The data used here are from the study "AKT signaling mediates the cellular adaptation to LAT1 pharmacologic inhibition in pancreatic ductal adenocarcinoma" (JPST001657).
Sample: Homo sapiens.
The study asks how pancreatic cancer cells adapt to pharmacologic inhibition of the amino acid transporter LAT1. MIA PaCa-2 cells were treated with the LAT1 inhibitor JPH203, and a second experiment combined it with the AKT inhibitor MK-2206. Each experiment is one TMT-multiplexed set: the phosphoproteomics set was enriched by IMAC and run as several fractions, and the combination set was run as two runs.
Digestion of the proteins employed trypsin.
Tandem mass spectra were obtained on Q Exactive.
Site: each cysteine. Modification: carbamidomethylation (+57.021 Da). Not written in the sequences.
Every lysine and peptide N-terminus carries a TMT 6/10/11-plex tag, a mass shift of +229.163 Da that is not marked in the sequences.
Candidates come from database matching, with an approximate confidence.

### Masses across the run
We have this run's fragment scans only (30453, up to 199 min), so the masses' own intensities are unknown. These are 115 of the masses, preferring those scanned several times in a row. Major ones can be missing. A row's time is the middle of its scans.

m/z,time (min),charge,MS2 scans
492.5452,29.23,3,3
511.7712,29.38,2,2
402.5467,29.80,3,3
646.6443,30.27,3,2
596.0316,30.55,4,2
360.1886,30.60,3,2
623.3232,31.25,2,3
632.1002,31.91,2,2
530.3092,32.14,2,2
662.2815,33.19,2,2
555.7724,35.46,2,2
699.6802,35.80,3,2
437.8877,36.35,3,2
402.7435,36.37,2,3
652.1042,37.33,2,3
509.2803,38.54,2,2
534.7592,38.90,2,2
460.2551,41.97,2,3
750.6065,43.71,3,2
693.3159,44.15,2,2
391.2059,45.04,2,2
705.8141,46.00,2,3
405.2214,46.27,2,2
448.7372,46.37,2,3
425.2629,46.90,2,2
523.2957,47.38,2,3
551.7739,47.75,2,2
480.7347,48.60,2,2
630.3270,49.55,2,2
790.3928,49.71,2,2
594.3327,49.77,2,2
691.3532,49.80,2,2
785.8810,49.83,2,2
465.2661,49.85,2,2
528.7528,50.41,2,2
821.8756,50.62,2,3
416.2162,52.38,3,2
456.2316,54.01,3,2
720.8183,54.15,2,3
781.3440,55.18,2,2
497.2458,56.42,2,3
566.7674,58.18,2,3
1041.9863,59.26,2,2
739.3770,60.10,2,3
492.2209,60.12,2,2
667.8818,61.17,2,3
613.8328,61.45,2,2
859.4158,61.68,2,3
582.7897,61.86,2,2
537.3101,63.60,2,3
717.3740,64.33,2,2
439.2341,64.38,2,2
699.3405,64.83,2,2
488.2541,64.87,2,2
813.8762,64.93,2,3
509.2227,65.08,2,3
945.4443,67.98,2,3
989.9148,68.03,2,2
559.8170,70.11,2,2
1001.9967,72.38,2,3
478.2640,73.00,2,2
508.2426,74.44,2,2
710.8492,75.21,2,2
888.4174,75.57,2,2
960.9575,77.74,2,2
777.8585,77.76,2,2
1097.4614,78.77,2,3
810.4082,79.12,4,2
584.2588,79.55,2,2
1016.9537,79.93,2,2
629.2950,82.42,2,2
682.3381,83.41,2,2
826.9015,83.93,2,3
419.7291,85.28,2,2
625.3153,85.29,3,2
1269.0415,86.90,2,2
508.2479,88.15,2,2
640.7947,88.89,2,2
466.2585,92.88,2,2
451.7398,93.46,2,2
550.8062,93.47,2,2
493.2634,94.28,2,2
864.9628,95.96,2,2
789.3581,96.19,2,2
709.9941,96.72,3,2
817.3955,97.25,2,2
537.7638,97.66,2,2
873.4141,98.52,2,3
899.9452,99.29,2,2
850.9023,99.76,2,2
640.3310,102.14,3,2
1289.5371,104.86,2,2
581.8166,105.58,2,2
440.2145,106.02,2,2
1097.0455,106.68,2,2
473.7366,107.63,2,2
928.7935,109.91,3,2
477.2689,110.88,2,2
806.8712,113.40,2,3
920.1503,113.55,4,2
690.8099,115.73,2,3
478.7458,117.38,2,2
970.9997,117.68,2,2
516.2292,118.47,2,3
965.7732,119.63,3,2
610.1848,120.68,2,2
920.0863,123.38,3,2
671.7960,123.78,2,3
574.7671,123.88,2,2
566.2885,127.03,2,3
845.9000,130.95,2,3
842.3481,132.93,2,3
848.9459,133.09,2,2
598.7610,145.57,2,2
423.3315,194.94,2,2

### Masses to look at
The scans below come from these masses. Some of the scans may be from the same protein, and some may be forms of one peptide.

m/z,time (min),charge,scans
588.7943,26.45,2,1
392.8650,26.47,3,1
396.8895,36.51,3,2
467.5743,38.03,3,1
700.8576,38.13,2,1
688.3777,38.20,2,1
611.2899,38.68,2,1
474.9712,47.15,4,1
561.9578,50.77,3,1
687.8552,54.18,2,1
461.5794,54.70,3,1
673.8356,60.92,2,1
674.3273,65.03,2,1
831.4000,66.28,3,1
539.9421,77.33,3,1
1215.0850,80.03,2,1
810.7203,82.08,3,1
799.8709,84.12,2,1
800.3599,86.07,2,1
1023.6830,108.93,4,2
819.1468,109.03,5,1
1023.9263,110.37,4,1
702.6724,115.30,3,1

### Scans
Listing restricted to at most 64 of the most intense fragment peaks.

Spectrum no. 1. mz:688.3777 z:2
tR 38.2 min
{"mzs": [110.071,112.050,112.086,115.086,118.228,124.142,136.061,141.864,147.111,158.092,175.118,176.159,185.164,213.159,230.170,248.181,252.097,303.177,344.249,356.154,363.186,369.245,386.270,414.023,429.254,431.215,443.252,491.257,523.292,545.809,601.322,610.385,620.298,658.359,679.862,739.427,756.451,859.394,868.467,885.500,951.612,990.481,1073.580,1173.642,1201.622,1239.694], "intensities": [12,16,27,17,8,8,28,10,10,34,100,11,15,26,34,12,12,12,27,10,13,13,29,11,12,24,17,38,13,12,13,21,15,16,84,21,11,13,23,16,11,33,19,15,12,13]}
Explained peaks: 112.086 (immonium R-17) | 158.092 (y1-17) | 175.118 (y1) | 230.170 (whole tag) | 303.177 (y2) | 386.270 (b1) | 443.252 (b5^2) | 491.257 (y4) | 601.322 (b8^2) | 610.385 (b3-17) | 620.298 (y5) | 679.862 (prec-17^2) | 739.427 (b4-17) | 756.451 (b4) | 859.394 (y7-18) | 868.467 (b5-17) | 885.500 (b5) | 990.481 (y8) | 1073.580 (b7) | 1173.642 (a8) | 1201.622 (b8)
Top candidate: RLQEETSQR
Probability: 98%
From: Pleckstrin homology-like domain family B member 2 (PHLDB2, Q86SQ0)

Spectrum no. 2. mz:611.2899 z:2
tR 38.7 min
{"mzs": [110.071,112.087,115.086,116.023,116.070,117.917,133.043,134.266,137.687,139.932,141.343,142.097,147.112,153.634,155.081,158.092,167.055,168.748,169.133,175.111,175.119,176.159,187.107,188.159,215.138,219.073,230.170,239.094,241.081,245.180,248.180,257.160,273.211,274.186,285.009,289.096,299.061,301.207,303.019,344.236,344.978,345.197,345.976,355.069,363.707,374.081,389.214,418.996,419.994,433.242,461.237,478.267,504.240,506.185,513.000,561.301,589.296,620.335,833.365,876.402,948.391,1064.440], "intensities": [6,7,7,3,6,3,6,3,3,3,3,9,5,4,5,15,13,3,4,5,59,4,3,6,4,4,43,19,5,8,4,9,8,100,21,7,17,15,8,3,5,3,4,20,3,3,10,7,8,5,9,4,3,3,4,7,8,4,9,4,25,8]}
Explained peaks: 112.087 (immonium R-17) | 133.043 (immonium C(cam)) | 158.092 (y1-17) | 175.119 (y1) | 230.170 (whole tag) | 257.160 (y2-17) | 273.211 (a1) | 274.186 (y2) | 289.096 (internal CQ) | 301.207 (b1) | 389.214 (y3) | 433.242 (a2) | 461.237 (b2) | 504.240 (y4) | 561.301 (a3) | 589.296 (b3) | 833.365 (b5) | 948.391 (b6)
Top candidate: ACQEDDVR
Probability: 99%
From: Integrator complex subunit 3 (INTS3, Q68E01)

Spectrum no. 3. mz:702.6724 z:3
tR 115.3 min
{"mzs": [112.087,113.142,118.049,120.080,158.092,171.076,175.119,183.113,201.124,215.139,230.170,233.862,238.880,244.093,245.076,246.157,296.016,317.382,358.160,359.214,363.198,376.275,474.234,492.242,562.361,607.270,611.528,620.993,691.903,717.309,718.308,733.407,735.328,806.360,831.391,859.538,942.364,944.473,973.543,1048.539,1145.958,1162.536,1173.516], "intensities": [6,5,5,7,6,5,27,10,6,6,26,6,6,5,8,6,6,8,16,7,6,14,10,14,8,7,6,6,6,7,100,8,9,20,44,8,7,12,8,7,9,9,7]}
Explained peaks: 112.087 (immonium R-17) | 158.092 (y1-17) | 175.119 (y1) | 230.170 (whole tag) | 244.093 (internal EN) | 245.076 (internal DE) | 358.160 (internal EDL) | 359.214 (b1) | 363.198 (y3) | 474.234 (b2) | 492.242 (y4) | 607.270 (y5) | 717.309 (y6-18) | 718.308 (b4) | 735.328 (y6) | 806.360 (y7) | 831.391 (b5) | 944.473 (b6) | 1162.536 (y10)
Top candidate: EDEDLIENLAQDETSR
Probability: 99%
From: Protein Mdm4 (MDM4, O15151)

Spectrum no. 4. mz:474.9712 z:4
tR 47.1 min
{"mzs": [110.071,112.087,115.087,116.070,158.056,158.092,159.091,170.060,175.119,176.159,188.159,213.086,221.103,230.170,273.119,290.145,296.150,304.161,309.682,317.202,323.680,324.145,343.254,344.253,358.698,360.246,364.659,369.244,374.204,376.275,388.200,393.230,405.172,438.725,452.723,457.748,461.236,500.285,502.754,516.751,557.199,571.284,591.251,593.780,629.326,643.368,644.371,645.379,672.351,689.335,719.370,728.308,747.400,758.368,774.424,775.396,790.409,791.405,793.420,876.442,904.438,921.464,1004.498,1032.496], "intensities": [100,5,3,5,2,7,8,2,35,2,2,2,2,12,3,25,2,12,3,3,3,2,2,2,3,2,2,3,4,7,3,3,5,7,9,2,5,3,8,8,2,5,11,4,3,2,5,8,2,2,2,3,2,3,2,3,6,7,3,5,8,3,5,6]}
Explained peaks: 110.071 (immonium H) | 112.087 (immonium R-17) | 158.092 (y1-17) | 159.091 (immonium W) | 175.119 (y1) | 230.170 (whole tag) | 273.119 (y2-17) | 290.145 (y2) | 296.150 (internal HW-28) | 323.680 (b3^2) | 324.145 (internal HW) | 364.659 (y5^2) | 388.200 (b4^2) | 405.172 (y3) | 452.723 (b5^2) | 500.285 (b2-17) | 516.751 (b6^2) | 591.251 (y4) | 629.326 (b3-17) | 728.308 (y5) | 747.400 (a4) | 758.368 (b4-17) | 775.396 (b4) | 876.442 (a5) | 904.438 (b5) | 1004.498 (a6) | 1032.496 (b6)
Top candidate: RMEEEQHHWDDR
Probability: 99%
From: Zinc finger RNA-binding protein (ZFR, Q96KR1)

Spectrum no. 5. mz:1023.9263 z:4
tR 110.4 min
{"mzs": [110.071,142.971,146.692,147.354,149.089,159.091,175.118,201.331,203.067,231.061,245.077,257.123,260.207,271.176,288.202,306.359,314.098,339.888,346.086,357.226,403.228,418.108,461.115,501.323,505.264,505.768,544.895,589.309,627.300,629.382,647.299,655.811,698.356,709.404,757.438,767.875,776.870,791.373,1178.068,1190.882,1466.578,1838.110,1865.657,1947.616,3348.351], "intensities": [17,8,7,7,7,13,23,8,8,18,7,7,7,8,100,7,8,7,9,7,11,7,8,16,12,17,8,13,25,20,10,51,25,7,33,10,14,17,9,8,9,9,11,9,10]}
Explained peaks: 110.071 (immonium H) | 159.091 (immonium W) | 175.118 (y1) | 203.067 (internal SD) | 231.061 (internal DD) | 245.077 (internal DE) | 257.123 (internal QQ) | 271.176 (y2-17) | 288.202 (y2) | 346.086 (internal DDD) | 403.228 (y3) | 461.115 (internal DDDD) | 501.323 (b3) | 505.264 (b7^2) | 589.309 (y4) | 627.300 (b9^2) | 629.382 (b4) | 647.299 (b10-17^2) | 655.811 (b10^2) | 757.438 (b5) | 767.875 (b12-18^2) | 776.870 (b12^2) | 791.373 (y6)
Top candidate: TVAQQHDEDGIEEEDDDDDEIDDDDTISDWN[Deamidated]LR
Probability: 90%
From: Transportin-1 (TNPO1, Q92973)

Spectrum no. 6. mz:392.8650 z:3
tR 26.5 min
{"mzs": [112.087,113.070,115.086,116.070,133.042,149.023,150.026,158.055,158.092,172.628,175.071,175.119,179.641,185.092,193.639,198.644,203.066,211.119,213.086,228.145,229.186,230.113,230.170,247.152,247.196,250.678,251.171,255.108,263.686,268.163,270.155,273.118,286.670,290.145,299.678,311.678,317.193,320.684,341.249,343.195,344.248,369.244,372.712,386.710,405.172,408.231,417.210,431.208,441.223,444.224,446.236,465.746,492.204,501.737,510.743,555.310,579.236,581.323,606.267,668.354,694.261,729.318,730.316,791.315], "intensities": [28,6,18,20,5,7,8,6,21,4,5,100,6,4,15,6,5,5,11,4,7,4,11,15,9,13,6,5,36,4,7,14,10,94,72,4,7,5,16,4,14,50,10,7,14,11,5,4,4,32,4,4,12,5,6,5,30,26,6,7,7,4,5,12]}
Explained peaks: 112.087 (immonium R-17) | 158.092 (y1-17) | 175.071 (internal SS) | 175.119 (y1) | 185.092 (internal PD-28) | 193.639 (b1^2) | 203.066 (internal DS) | 213.086 (internal PD) | 230.170 (whole tag) | 273.118 (y2-17) | 290.145 (y2) | 299.678 (b3^2) | 343.195 (b4^2) | 386.710 (b5^2) | 405.172 (y3) | 444.224 (b6^2) | 492.204 (y4) | 501.737 (b7^2) | 579.236 (y5) | 581.323 (b3-17) | 668.354 (b4-17) | 694.261 (y6) | 791.315 (y7)
Top candidate: RPDSSDDR
Probability: 99%
From: Zinc finger RNA-binding protein (ZFR, Q96KR1)

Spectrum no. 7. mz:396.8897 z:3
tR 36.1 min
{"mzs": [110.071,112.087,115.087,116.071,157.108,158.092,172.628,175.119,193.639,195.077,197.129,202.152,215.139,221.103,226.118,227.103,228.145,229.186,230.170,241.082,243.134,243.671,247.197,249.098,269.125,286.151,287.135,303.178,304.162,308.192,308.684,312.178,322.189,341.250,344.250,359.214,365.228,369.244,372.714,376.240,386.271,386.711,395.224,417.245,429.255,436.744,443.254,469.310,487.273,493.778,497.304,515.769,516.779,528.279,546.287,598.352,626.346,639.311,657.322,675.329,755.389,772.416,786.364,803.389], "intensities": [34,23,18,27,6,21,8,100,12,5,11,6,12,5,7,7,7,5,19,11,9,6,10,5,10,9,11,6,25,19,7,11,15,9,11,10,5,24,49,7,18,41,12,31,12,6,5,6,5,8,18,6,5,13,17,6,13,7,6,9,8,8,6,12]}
Explained peaks: 112.087 (immonium R-17) | 157.108 (y1-18) | 158.092 (y1-17) | 175.119 (y1) | 193.639 (b1^2) | 215.139 (internal EI-28) | 230.170 (whole tag) | 243.134 (internal EI) | 286.151 (y2-18) | 287.135 (y2-17) | 304.162 (y2) | 322.189 (b3^2) | 386.271 (b1) | 386.711 (b4^2) | 417.245 (y3) | 443.254 (b5^2) | 497.304 (b2-17) | 528.279 (y4-18) | 546.287 (y4) | 626.346 (b3-17) | 657.322 (y5-18) | 675.329 (y5) | 755.389 (b4-17) | 772.416 (b4) | 786.364 (y6-17) | 803.389 (y6)
Top candidate: RQEEIER
Probability: 90%
Next best: RQEELER (10%)
The sequence fits with Ile and with Leu.
From: Cell division cycle and apoptosis regulator protein 1 (CCAR1, Q8IX12) (or a close relative)

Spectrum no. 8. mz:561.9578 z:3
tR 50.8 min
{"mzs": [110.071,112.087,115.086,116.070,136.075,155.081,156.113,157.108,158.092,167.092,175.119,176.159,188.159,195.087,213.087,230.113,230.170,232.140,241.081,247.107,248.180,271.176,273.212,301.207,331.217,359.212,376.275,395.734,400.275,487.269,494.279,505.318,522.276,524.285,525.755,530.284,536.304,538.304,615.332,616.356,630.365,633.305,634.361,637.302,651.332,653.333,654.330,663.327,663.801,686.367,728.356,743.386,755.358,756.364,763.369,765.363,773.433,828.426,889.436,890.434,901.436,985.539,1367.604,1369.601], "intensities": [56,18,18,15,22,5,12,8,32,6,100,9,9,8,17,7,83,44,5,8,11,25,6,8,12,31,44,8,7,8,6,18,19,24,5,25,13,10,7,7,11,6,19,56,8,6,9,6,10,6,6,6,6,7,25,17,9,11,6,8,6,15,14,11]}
Explained peaks: 112.087 (immonium R-17) | 136.075 (immonium Y) | 230.170 (whole tag) | 331.217 (a1) | 359.212 (b1) | 376.275 (y1) | 395.734 (y4^2) | 494.279 (a2) | 505.318 (y2) | 522.276 (b2) | 524.285 (y6^2) | 525.755 (b6^2) | 634.361 (y3) | 637.302 (b3) | 654.330 (y8-18^2) | 663.327 (y8^2) | 765.363 (b4) | 773.433 (y4-17)
Top candidate: EYDQEREEK
Probability: 99%
From: Golgin subfamily A member 4 (GOLGA4, Q13439)

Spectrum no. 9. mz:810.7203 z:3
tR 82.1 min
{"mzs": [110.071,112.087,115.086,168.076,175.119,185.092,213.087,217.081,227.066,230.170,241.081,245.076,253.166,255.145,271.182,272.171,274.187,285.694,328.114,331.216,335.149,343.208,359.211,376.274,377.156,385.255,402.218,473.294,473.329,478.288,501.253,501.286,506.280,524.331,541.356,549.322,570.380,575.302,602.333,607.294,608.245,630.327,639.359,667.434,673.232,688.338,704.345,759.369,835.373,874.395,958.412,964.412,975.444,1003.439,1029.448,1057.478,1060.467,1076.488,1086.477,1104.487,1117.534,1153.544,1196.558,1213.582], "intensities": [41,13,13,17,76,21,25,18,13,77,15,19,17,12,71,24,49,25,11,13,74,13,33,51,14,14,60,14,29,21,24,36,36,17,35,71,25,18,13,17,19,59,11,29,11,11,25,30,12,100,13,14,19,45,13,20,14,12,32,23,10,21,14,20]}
Explained peaks: 112.087 (immonium R-17) | 175.119 (y1) | 185.092 (internal PD-28) | 213.087 (internal PD) | 217.081 (internal SE) | 227.066 (internal ED-18) | 230.170 (whole tag) | 245.076 (internal ED) | 255.145 (y2-17) | 271.182 (y4^2) | 272.171 (y2) | 402.218 (b2) | 473.294 (a3) | 501.253 (y8^2) | 501.286 (b3) | 524.331 (y4-17) | 541.356 (y4) | 602.333 (a4) | 607.294 (y10^2) | 630.327 (b4) | 639.359 (y5-17) | 673.232 (internal PDSEQ[Deamidated]D) | 759.369 (b5) | 874.395 (b6) | 975.444 (a7) | 1003.439 (b7) | 1076.488 (a8) | 1086.477 (b8-18) | 1104.487 (b8) | 1196.558 (y10-17) | 1213.582 (y10)
Top candidate: GDVEEDETIPDSEQ[Deamidated]DIRPR
Probability: 95%
From: Transportin-1 (TNPO1, Q92973)

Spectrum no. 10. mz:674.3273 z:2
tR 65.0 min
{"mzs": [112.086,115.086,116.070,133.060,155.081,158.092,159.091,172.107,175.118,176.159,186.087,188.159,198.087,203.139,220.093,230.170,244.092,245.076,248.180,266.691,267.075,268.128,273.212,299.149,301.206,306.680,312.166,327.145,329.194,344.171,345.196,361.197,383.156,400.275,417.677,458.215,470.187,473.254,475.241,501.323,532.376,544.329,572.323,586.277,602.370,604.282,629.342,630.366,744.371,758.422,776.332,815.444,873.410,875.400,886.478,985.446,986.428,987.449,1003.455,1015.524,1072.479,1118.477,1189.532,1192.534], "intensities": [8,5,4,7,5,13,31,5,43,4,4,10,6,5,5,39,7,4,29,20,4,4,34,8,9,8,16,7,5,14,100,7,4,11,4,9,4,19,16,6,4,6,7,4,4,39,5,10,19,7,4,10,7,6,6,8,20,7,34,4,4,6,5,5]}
Explained peaks: 112.086 (immonium R-17) | 158.092 (y1-17) | 159.091 (immonium W) | 175.118 (y1) | 230.170 (whole tag) | 244.092 (internal EN) | 245.076 (internal DE) | 344.171 (y2-17) | 345.196 (b1) | 361.197 (y2) | 458.215 (y3-17) | 473.254 (b2) | 475.241 (y3) | 544.329 (a3) | 572.323 (b3) | 586.277 (y4-18) | 604.282 (y4) | 629.342 (b4) | 744.371 (b5) | 776.332 (y6) | 873.410 (b6) | 875.400 (y7) | 985.446 (y8-18) | 986.428 (y8-17) | 987.449 (b7) | 1003.455 (y8)
Top candidate: N[Deamidated]QVGDENWR
Probability: 99%
From: Transportin-1 (TNPO1, Q92973)

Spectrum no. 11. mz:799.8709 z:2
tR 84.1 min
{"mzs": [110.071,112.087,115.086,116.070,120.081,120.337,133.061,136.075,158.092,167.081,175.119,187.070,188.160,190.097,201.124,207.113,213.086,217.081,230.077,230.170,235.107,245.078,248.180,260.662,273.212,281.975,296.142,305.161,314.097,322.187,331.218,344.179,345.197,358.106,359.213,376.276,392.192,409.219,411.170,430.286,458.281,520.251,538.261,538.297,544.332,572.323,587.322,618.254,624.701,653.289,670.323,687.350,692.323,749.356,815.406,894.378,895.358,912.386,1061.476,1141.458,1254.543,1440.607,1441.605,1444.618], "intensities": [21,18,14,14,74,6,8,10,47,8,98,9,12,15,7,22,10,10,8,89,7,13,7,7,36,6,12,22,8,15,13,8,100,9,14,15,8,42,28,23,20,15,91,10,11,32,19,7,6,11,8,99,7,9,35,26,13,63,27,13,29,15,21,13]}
Explained peaks: 112.087 (immonium R-17) | 120.081 (immonium F) | 158.092 (y1-17) | 175.119 (y1) | 207.113 (internal SF-28) | 217.081 (internal ES) | 230.077 (internal ND) | 230.170 (whole tag) | 235.107 (internal SF) | 245.078 (internal DE) | 305.161 (y2-17) | 322.187 (y2) | 345.197 (b1) | 392.192 (y3-17) | 409.219 (y3) | 430.286 (a2) | 458.281 (b2) | 520.251 (y4-18) | 538.261 (y4) | 544.332 (a3) | 572.323 (b3) | 653.289 (y5) | 670.323 (b4-17) | 687.350 (b4) | 815.406 (b5) | 894.378 (y7-18) | 895.358 (y7-17) | 912.386 (y7) | 1061.476 (b7) | 1141.458 (y9) | 1254.543 (y10)
Top candidate: DINDQMDESFR
Probability: 99%
From: Pleckstrin homology-like domain family B member 2 (PHLDB2, Q86SQ0)

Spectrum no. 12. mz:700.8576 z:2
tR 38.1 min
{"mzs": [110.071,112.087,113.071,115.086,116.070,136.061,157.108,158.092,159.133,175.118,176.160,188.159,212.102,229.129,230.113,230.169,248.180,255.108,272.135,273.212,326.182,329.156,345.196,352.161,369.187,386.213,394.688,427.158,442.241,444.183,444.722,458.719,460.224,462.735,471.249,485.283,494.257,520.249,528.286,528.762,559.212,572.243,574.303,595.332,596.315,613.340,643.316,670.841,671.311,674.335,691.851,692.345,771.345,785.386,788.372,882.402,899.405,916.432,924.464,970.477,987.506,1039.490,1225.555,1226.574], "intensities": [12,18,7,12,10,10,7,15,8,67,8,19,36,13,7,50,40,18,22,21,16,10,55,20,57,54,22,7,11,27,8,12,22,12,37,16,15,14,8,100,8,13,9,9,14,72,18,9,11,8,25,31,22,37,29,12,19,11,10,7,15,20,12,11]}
Explained peaks: 112.087 (immonium R-17) | 157.108 (y1-18) | 158.092 (y1-17) | 175.118 (y1) | 212.102 (internal PN) | 230.169 (whole tag) | 272.135 (y2-17) | 329.156 (internal DRG) | 345.196 (b1) | 369.187 (y3-17) | 386.213 (y3) | 394.688 (b5^2) | 444.183 (internal DRGD) | 458.719 (b6^2) | 460.224 (b2) | 462.735 (y8-17^2) | 471.249 (y8^2) | 485.283 (y4) | 520.249 (y9-17^2) | 528.762 (y9^2) | 596.315 (y5-17) | 613.340 (y5) | 691.851 (prec-18^2) | 692.345 (prec-17^2) | 771.345 (b5-17) | 785.386 (y7) | 788.372 (b5) | 899.405 (b6-17) | 916.432 (b6) | 924.464 (y8-17) | 1039.490 (y9-17)
Top candidate: N[Deamidated]DRGDQVPNR
Probability: 99%
From: Cell division cycle and apoptosis regulator protein 1 (CCAR1, Q8IX12)

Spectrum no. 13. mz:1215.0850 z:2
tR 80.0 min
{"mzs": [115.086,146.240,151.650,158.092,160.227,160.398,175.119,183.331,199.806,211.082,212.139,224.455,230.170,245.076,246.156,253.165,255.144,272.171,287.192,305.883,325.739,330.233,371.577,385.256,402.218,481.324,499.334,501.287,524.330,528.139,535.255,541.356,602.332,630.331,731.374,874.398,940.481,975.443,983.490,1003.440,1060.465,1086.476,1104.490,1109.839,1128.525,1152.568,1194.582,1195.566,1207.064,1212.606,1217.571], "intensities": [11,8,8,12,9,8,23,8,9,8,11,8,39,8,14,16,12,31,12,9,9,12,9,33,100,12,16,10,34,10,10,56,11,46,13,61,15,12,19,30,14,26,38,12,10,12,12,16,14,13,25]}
Relative to scan 9, this peptide measures about 0.98 Da lighter. Shared peaks include scan 9's b3, b4, b6, b7, b8, y1, y2 and y4. Shifted by that mass: scan 9's y10 to 1212.606.
Explained peaks: 158.092 (y1-17) | 175.119 (y1) | 230.170 (whole tag) | 245.076 (internal ED) | 255.144 (y2-17) | 272.171 (y2) | 287.192 (b1) | 402.218 (b2) | 501.287 (b3) | 524.330 (y4-17) | 541.356 (y4) | 602.332 (a4) | 630.331 (b4) | 874.398 (b6) | 975.443 (a7) | 983.490 (y8-17) | 1003.440 (b7) | 1086.476 (b8-18) | 1104.490 (b8) | 1194.582 (y10-18) | 1195.566 (y10-17) | 1212.606 (y10) | 1217.571 (b9)
Top candidate: GDVEEDETIPDSEQDIRPR
Probability: 98%
From: Transportin-1 (TNPO1, Q92973)

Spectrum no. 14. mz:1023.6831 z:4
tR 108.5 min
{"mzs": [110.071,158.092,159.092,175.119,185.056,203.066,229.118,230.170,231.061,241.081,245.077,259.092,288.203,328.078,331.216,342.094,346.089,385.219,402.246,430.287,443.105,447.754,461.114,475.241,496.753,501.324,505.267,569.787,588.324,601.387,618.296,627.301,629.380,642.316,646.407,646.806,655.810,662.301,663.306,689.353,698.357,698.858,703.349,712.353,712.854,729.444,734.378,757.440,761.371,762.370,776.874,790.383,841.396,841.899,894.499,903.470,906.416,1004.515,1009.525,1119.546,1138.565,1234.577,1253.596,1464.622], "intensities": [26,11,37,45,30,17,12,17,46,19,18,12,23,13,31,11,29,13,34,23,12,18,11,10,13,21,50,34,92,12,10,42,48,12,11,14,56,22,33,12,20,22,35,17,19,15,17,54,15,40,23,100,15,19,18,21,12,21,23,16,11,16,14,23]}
Compared with scan 5, this peptide measures about 0.97 Da lighter. Shared peaks include scan 5's b4, b5, b7^2, b9^2, b10^2, b12^2, y1 and y2. Moved by the same mass: that scan's y3 to 402.246, y4 to 588.324, y6 to 790.383.
Explained peaks: 110.071 (immonium H) | 158.092 (y1-17) | 159.092 (immonium W) | 175.119 (y1) | 185.056 (internal SD-18) | 203.066 (internal SD) | 229.118 (internal ID) | 230.170 (whole tag) | 231.061 (internal DD) | 241.081 (internal EE-18) | 245.077 (internal DE) | 259.092 (internal EE) | 288.203 (y2) | 331.216 (b1) | 346.089 (internal DDD) | 385.219 (y3-17) | 402.246 (y3) | 430.287 (b2) | 447.754 (b6^2) | 461.114 (internal DDDD) | 496.753 (b7-17^2) | 501.324 (b3) | 505.267 (b7^2) | 569.787 (b8^2) | 588.324 (y4) | 601.387 (a4) | 618.296 (b9-18^2) | 627.301 (b9^2) | 629.380 (b4) | 646.806 (b10-18^2) | 655.810 (b10^2) | 703.349 (y5) | 712.353 (b11^2) | 712.854 (b11^2 isotope) | 729.444 (a5) | 757.440 (b5) | 776.874 (b12^2) | 790.383 (y6) | 841.396 (b13^2) | 841.899 (b13^2 isotope) | 894.499 (b6) | 903.470 (y7) | 1004.515 (y8) | 1009.525 (b7) | 1119.546 (y9) | 1138.565 (b8) | 1234.577 (y10) | 1253.596 (b9) | 1464.622 (y12)
Top candidate: TVAQQHDEDGIEEEDDDDDEIDDDDTISDWNLR
Probability: 99%
From: Transportin-1 (TNPO1, Q92973)

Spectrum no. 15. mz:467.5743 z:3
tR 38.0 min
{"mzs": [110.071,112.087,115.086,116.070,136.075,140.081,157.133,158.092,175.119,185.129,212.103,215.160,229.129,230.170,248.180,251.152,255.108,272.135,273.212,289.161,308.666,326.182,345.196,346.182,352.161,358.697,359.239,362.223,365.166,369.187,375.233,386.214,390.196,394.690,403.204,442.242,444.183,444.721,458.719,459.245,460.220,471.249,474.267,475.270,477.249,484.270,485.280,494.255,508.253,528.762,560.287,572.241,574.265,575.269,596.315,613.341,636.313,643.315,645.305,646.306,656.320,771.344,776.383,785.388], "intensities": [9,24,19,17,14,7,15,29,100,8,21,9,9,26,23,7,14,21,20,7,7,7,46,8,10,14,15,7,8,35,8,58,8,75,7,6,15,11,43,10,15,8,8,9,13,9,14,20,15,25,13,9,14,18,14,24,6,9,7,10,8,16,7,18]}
Same neutral mass as scan 12, at another charge and at about the same time. The peaks in common include scan 12's b6^2, y1, y3, y4, y5, y7, y8^2 and y9^2.
Explained peaks: 112.087 (immonium R-17) | 158.092 (y1-17) | 175.119 (y1) | 212.103 (internal PN) | 230.170 (whole tag) | 272.135 (y2-17) | 289.161 (y2) | 308.666 (b3^2) | 345.196 (b1) | 369.187 (y3-17) | 386.214 (y3) | 394.690 (b5^2) | 444.183 (internal DRGD) | 458.719 (b6^2) | 460.220 (b2) | 471.249 (y8^2) | 485.280 (y4) | 508.253 (b7^2) | 528.762 (y9^2) | 596.315 (y5-17) | 613.341 (y5) | 656.320 (b4-17) | 771.344 (b5-17) | 785.388 (y7)
Top candidate: N[Deamidated]DRGDQVPNR
Probability: 99%
From: Cell division cycle and apoptosis regulator protein 1 (CCAR1, Q8IX12)

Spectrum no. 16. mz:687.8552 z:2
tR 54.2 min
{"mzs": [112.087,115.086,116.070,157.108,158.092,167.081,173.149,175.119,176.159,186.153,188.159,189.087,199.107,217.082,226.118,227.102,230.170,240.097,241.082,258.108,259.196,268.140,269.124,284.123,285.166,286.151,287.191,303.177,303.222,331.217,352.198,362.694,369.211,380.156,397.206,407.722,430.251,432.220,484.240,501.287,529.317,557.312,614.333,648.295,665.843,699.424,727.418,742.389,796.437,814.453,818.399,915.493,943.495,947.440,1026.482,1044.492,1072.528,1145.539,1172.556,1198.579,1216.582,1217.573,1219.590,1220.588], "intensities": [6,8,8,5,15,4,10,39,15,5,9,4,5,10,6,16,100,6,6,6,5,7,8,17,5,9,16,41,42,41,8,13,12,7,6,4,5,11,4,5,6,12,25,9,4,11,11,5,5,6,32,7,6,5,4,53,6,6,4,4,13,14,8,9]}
Explained peaks: 112.087 (immonium R-17) | 157.108 (y1-18) | 158.092 (y1-17) | 175.119 (y1) | 189.087 (internal SE-28) | 199.107 (internal PE-28) | 217.082 (internal SE) | 227.102 (internal PE) | 230.170 (whole tag) | 240.097 (internal EQ-18) | 258.108 (internal EQ) | 284.123 (internal PEG) | 285.166 (y2-18) | 286.151 (y2-17) | 303.177 (y2) | 303.222 (a1) | 331.217 (b1) | 397.206 (internal PEGI) | 432.220 (y3) | 484.240 (internal PEGIS) | 529.317 (a3) | 557.312 (b3) | 614.333 (b4) | 648.295 (y5) | 699.424 (a5) | 727.418 (b5) | 796.437 (b6-18) | 814.453 (b6) | 818.399 (y7) | 915.493 (a7) | 943.495 (b7) | 947.440 (y8) | 1026.482 (y9-18) | 1044.492 (y9) | 1072.528 (b8)
Top candidate: TPEGISEEQR
Probability: 99%
From: Pleckstrin homology-like domain family B member 2 (PHLDB2, Q86SQ0)

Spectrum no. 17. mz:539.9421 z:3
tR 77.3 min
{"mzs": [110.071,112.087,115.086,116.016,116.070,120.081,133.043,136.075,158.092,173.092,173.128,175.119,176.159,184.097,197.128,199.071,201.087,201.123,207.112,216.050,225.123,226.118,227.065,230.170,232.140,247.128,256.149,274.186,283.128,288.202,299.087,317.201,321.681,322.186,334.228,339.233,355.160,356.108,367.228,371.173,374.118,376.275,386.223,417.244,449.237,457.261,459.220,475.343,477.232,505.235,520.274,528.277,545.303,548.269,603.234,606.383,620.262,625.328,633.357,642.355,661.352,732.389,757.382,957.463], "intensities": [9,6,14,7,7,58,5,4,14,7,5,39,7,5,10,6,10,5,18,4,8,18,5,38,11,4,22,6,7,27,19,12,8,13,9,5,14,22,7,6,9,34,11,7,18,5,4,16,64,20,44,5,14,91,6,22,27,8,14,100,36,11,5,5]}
Explained peaks: 112.087 (immonium R-17) | 133.043 (immonium C(cam)) | 158.092 (y1-17) | 173.092 (internal AE-28) | 175.119 (y1) | 201.087 (internal AE) | 226.118 (internal PQ) | 230.170 (whole tag) | 288.202 (y2) | 317.201 (b1) | 321.681 (y5^2) | 355.160 (internal PQE) | 417.244 (y3) | 449.237 (a2) | 459.220 (b2-18) | 477.232 (b2) | 520.274 (a3) | 528.277 (y4-17) | 545.303 (y4) | 548.269 (b3) | 625.328 (y5-17) | 633.357 (a4) | 642.355 (y5) | 661.352 (b4) | 732.389 (b5) | 757.382 (y6) | 957.463 (y8)
Top candidate: SCALAEDPQELR
Probability: 99%
From: Cell division cycle and apoptosis regulator protein 1 (CCAR1, Q8IX12)

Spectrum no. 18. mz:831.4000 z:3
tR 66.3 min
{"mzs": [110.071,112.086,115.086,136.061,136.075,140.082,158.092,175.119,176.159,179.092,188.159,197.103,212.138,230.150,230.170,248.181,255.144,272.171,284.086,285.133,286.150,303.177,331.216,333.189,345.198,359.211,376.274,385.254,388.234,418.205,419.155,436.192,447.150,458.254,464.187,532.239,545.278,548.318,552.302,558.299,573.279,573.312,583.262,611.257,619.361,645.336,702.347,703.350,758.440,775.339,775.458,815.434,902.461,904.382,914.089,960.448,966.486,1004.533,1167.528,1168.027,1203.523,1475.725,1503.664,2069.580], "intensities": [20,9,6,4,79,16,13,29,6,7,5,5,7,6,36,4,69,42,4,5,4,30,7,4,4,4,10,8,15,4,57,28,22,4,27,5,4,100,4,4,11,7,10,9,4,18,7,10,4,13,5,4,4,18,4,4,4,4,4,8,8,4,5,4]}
Explained peaks: 112.086 (immonium R-17) | 230.170 (whole tag) | 376.274 (y1) | 388.234 (y4^2) | 458.254 (b3) | 552.302 (y8^2) | 573.279 (b4) | 619.361 (y3) | 645.336 (y10^2) | 758.440 (y4-17) | 775.339 (b6) | 775.458 (y4) | 904.382 (b7) | 960.448 (y16^2) | 1004.533 (y7) | 1203.523 (b10) | 1475.725 (y12)
Top candidate: GGNDSDELAN[Deamidated]GEVGGDRNEK
Probability: 85%
Next best: anything else (15%)
From: Transport and Golgi organization protein 1 homolog (MIA3, Q5JRA6)

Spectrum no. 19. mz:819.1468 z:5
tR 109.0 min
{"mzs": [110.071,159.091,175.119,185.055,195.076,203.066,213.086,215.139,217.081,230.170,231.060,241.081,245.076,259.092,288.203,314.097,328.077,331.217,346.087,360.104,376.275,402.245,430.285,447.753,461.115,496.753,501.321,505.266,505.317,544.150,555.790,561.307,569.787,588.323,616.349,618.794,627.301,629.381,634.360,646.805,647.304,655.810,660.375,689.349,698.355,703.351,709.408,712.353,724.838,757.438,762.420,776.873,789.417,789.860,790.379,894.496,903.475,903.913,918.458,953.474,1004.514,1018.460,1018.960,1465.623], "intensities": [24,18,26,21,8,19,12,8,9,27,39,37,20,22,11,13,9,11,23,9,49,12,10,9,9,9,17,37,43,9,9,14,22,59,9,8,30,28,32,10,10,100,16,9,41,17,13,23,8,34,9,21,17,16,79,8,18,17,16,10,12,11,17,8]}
The same neutral mass as scan 14, in a different charge state and at about the same time. The peaks in common include scan 14's b12^2, y1, y2, y3, y4, y5, y6 and y8.
Explained peaks: 110.071 (immonium H) | 159.091 (immonium W) | 175.119 (y1) | 185.055 (internal SD-18) | 203.066 (internal SD) | 215.139 (internal TI) | 217.081 (internal DT) | 230.170 (whole tag) | 231.060 (internal DD) | 241.081 (internal EE-18) | 245.076 (internal DE) | 259.092 (internal EE) | 288.203 (y2) | 331.217 (b1) | 346.087 (internal DDD) | 360.104 (internal DED) | 402.245 (y3) | 430.285 (b2) | 447.753 (b6^2) | 461.115 (internal DDDD) | 496.753 (b7-17^2) | 501.321 (b3) | 505.266 (b7^2) | 569.787 (b8^2) | 588.323 (y4) | 627.301 (b9^2) | 629.381 (b4) | 646.805 (b10-18^2) | 647.304 (b10-17^2) | 655.810 (b10^2) | 703.351 (y5) | 712.353 (b11^2) | 757.438 (b5) | 776.873 (b12^2) | 790.379 (y6) | 894.496 (b6) | 1004.514 (y8)
Top candidate: TVAQQHDEDGIEEEDDDDDEIDDDDTISDWNLR
Probability: 99%
From: Transportin-1 (TNPO1, Q92973)

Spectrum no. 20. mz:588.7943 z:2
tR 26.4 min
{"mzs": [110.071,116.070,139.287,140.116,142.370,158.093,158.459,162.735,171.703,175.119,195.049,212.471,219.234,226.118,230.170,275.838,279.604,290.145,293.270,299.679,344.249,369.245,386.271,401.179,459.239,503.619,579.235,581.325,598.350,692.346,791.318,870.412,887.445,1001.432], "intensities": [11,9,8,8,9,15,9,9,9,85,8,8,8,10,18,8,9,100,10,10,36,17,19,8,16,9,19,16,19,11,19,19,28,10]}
Same neutral mass as scan 6, at another charge and at about the same time. Shared peaks include scan 6's y1, y2, y5 and y7.
Explained peaks: 158.093 (y1-17) | 175.119 (y1) | 230.170 (whole tag) | 290.145 (y2) | 386.271 (b1) | 579.235 (y5) | 581.325 (b3-17) | 598.350 (b3) | 791.318 (y7) | 870.412 (b6-17) | 887.445 (b6)
Top candidate: RPDSSDDR
Probability: 95%
From: Zinc finger RNA-binding protein (ZFR, Q96KR1)

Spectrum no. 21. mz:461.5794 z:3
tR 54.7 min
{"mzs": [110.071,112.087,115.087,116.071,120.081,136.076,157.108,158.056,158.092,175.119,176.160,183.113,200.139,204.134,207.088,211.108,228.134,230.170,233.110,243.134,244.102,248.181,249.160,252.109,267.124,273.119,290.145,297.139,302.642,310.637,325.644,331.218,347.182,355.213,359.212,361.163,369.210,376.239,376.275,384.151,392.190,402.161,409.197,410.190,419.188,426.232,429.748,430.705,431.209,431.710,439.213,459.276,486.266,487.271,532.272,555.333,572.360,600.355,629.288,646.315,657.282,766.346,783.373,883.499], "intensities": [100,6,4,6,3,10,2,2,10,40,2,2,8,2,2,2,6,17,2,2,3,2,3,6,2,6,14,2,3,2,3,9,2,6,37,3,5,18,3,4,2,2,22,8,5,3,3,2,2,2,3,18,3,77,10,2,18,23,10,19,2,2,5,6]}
Explained peaks: 110.071 (immonium H) | 112.087 (immonium R-17) | 157.108 (y1-18) | 158.092 (y1-17) | 175.119 (y1) | 200.139 (internal NL-28) | 228.134 (internal NL) | 230.170 (whole tag) | 243.134 (internal LE) | 252.109 (internal HN) | 273.119 (y2-17) | 290.145 (y2) | 331.218 (a1) | 359.212 (b1) | 369.210 (b4^2) | 392.190 (y6^2) | 402.161 (y3-17) | 419.188 (y3) | 426.232 (b5^2) | 459.276 (a2) | 487.271 (b2) | 532.272 (y4) | 572.360 (a3) | 600.355 (b3) | 629.288 (y5-17) | 646.315 (y5) | 766.346 (y6-17) | 783.373 (y6)
Top candidate: EQIHNLEDR
Probability: 99%
From: Golgin subfamily A member 4 (GOLGA4, Q13439)

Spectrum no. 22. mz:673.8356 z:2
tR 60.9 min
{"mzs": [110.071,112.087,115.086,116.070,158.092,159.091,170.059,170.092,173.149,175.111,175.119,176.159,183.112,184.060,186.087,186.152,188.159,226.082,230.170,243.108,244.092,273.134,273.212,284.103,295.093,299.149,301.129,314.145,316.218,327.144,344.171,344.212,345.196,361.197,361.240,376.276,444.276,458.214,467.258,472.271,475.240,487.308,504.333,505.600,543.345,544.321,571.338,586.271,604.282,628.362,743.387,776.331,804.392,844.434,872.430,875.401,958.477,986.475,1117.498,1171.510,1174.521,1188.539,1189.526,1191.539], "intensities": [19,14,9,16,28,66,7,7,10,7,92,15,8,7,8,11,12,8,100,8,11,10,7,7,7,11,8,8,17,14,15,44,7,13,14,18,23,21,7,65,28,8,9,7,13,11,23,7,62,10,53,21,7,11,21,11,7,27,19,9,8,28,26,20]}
Compared with scan 10, this peptide measures about 0.98 Da lighter. The peaks in common include that scan's y1, y2, y3, y4, y6 and y7. Moved by the same mass: scan 10's b1 to 344.212, b2 to 472.271, b3 to 571.338, b4 to 628.362, b5 to 743.387.
Explained peaks: 112.087 (immonium R-17) | 158.092 (y1-17) | 159.091 (immonium W) | 175.119 (y1) | 226.082 (internal EN-18) | 230.170 (whole tag) | 244.092 (internal EN) | 273.134 (internal NW-28) | 301.129 (internal NW) | 316.218 (a1) | 344.171 (y2-17) | 344.212 (b1) | 361.197 (y2) | 444.276 (a2) | 458.214 (y3-17) | 472.271 (b2) | 475.240 (y3) | 543.345 (a3) | 571.338 (b3) | 586.271 (y4-18) | 604.282 (y4) | 628.362 (b4) | 743.387 (b5) | 776.331 (y6) | 844.434 (a6) | 872.430 (b6) | 875.401 (y7) | 958.477 (a7) | 986.475 (b7)
Top candidate: NQVGDENWR
Probability: 99%
From: Transportin-1 (TNPO1, Q92973)

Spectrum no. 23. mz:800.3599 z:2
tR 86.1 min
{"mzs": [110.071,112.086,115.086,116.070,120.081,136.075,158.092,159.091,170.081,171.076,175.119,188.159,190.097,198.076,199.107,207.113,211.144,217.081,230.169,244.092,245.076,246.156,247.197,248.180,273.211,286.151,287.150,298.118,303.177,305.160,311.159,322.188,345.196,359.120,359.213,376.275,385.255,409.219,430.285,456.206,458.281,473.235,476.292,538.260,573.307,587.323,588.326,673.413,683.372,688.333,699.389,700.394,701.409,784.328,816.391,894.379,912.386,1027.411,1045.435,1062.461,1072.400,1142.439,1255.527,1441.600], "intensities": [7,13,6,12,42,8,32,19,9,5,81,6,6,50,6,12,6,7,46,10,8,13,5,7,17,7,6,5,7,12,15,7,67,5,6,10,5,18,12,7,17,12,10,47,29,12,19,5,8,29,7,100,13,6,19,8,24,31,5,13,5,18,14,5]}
Relative to scan 11, this peptide measures about 0.98 Da heavier. The peaks in common include that scan's b1, b2, y1, y2, y3, y4 and y7. Moved by the same mass: scan 11's b3 to 573.307, b4 to 688.333, b5 to 816.391, b7 to 1062.461, y9 to 1142.439.
Explained peaks: 112.086 (immonium R-17) | 120.081 (immonium F) | 158.092 (y1-17) | 175.119 (y1) | 217.081 (internal ES) | 230.169 (whole tag) | 244.092 (internal DQ) | 245.076 (internal DE) | 305.160 (y2-17) | 322.188 (y2) | 345.196 (b1) | 359.120 (internal N[Deamidated]DQ) | 409.219 (y3) | 430.285 (a2) | 458.281 (b2) | 538.260 (y4) | 573.307 (b3) | 688.333 (b4) | 784.328 (y6) | 816.391 (b5) | 894.379 (y7-18) | 912.386 (y7) | 1027.411 (y8) | 1045.435 (b7-17) | 1062.461 (b7) | 1142.439 (y9) | 1255.527 (y10)
Top candidate: DIN[Deamidated]DQMDESFR
Probability: 99%
From: Pleckstrin homology-like domain family B member 2 (PHLDB2, Q86SQ0)

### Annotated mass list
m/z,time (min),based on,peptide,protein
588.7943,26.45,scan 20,RPDSSDDR,ZFR
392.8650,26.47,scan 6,RPDSSDDR,ZFR
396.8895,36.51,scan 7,RQEEIER,CCAR1 (or a close relative)
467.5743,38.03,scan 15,N[Deamidated]DRGDQVPNR,CCAR1
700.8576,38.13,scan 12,N[Deamidated]DRGDQVPNR,CCAR1
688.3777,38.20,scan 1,RLQEETSQR,PHLDB2
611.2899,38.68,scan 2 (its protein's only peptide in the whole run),ACQEDDVR,INTS3 (rests on one peptide)
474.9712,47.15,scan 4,RMEEEQHHWDDR,ZFR
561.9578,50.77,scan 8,EYDQEREEK,GOLGA4
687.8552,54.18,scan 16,TPEGISEEQR,PHLDB2
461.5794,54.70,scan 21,EQIHNLEDR,GOLGA4
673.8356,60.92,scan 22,NQVGDENWR,TNPO1
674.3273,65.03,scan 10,N[Deamidated]QVGDENWR,TNPO1
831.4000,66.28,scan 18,GGNDSDELAN[Deamidated]GEVGGDRNEK,MIA3
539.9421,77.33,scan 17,SCALAEDPQELR,CCAR1
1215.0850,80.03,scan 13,GDVEEDETIPDSEQDIRPR,TNPO1
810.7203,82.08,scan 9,GDVEEDETIPDSEQ[Deamidated]DIRPR,TNPO1
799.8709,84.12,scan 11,DINDQMDESFR,PHLDB2
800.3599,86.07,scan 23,DIN[Deamidated]DQMDESFR,PHLDB2
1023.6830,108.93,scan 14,TVAQQHDEDGIEEEDDDDDEIDDDDTISDWNLR,TNPO1
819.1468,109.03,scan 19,TVAQQHDEDGIEEEDDDDDEIDDDDTISDWNLR,TNPO1
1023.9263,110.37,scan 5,TVAQQHDEDGIEEEDDDDDEIDDDDTISDWN[Deamidated]LR,TNPO1
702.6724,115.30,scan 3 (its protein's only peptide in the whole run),EDEDLIENLAQDETSR,MDM4 (rests on one peptide)

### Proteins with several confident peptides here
- Scans 1, 11, 16 and 23: 3 peptides of Pleckstrin homology-like domain family B member 2 (PHLDB2, Q86SQ0). These scans cover residues 574-583, 610-620 and 1080-1088 of its 1253 residues.
- Scans 4, 6 and 20: 2 peptides of Zinc finger RNA-binding protein (ZFR, Q96KR1). These scans cover residues 670-681 and 718-725 of its 1074 residues.
- Scans 5, 9, 10, 13, 14, 19 and 22: 3 peptides of Transportin-1 (TNPO1, Q92973). These scans cover residues 328-346, 352-384 and 870-878 of its 898 residues.
- Scans 7, 12, 15 and 17: 3 peptides of Cell division cycle and apoptosis regulator protein 1 (CCAR1, Q8IX12). These scans cover residues 305-314, 464-475 and 708-714 of its 1150 residues. 1 of the peptides could also come from a close relative.
- Scans 8 and 21: 2 peptides of Golgin subfamily A member 4 (GOLGA4, Q13439). These scans cover residues 1970-1978 and 2131-2139 of its 2230 residues.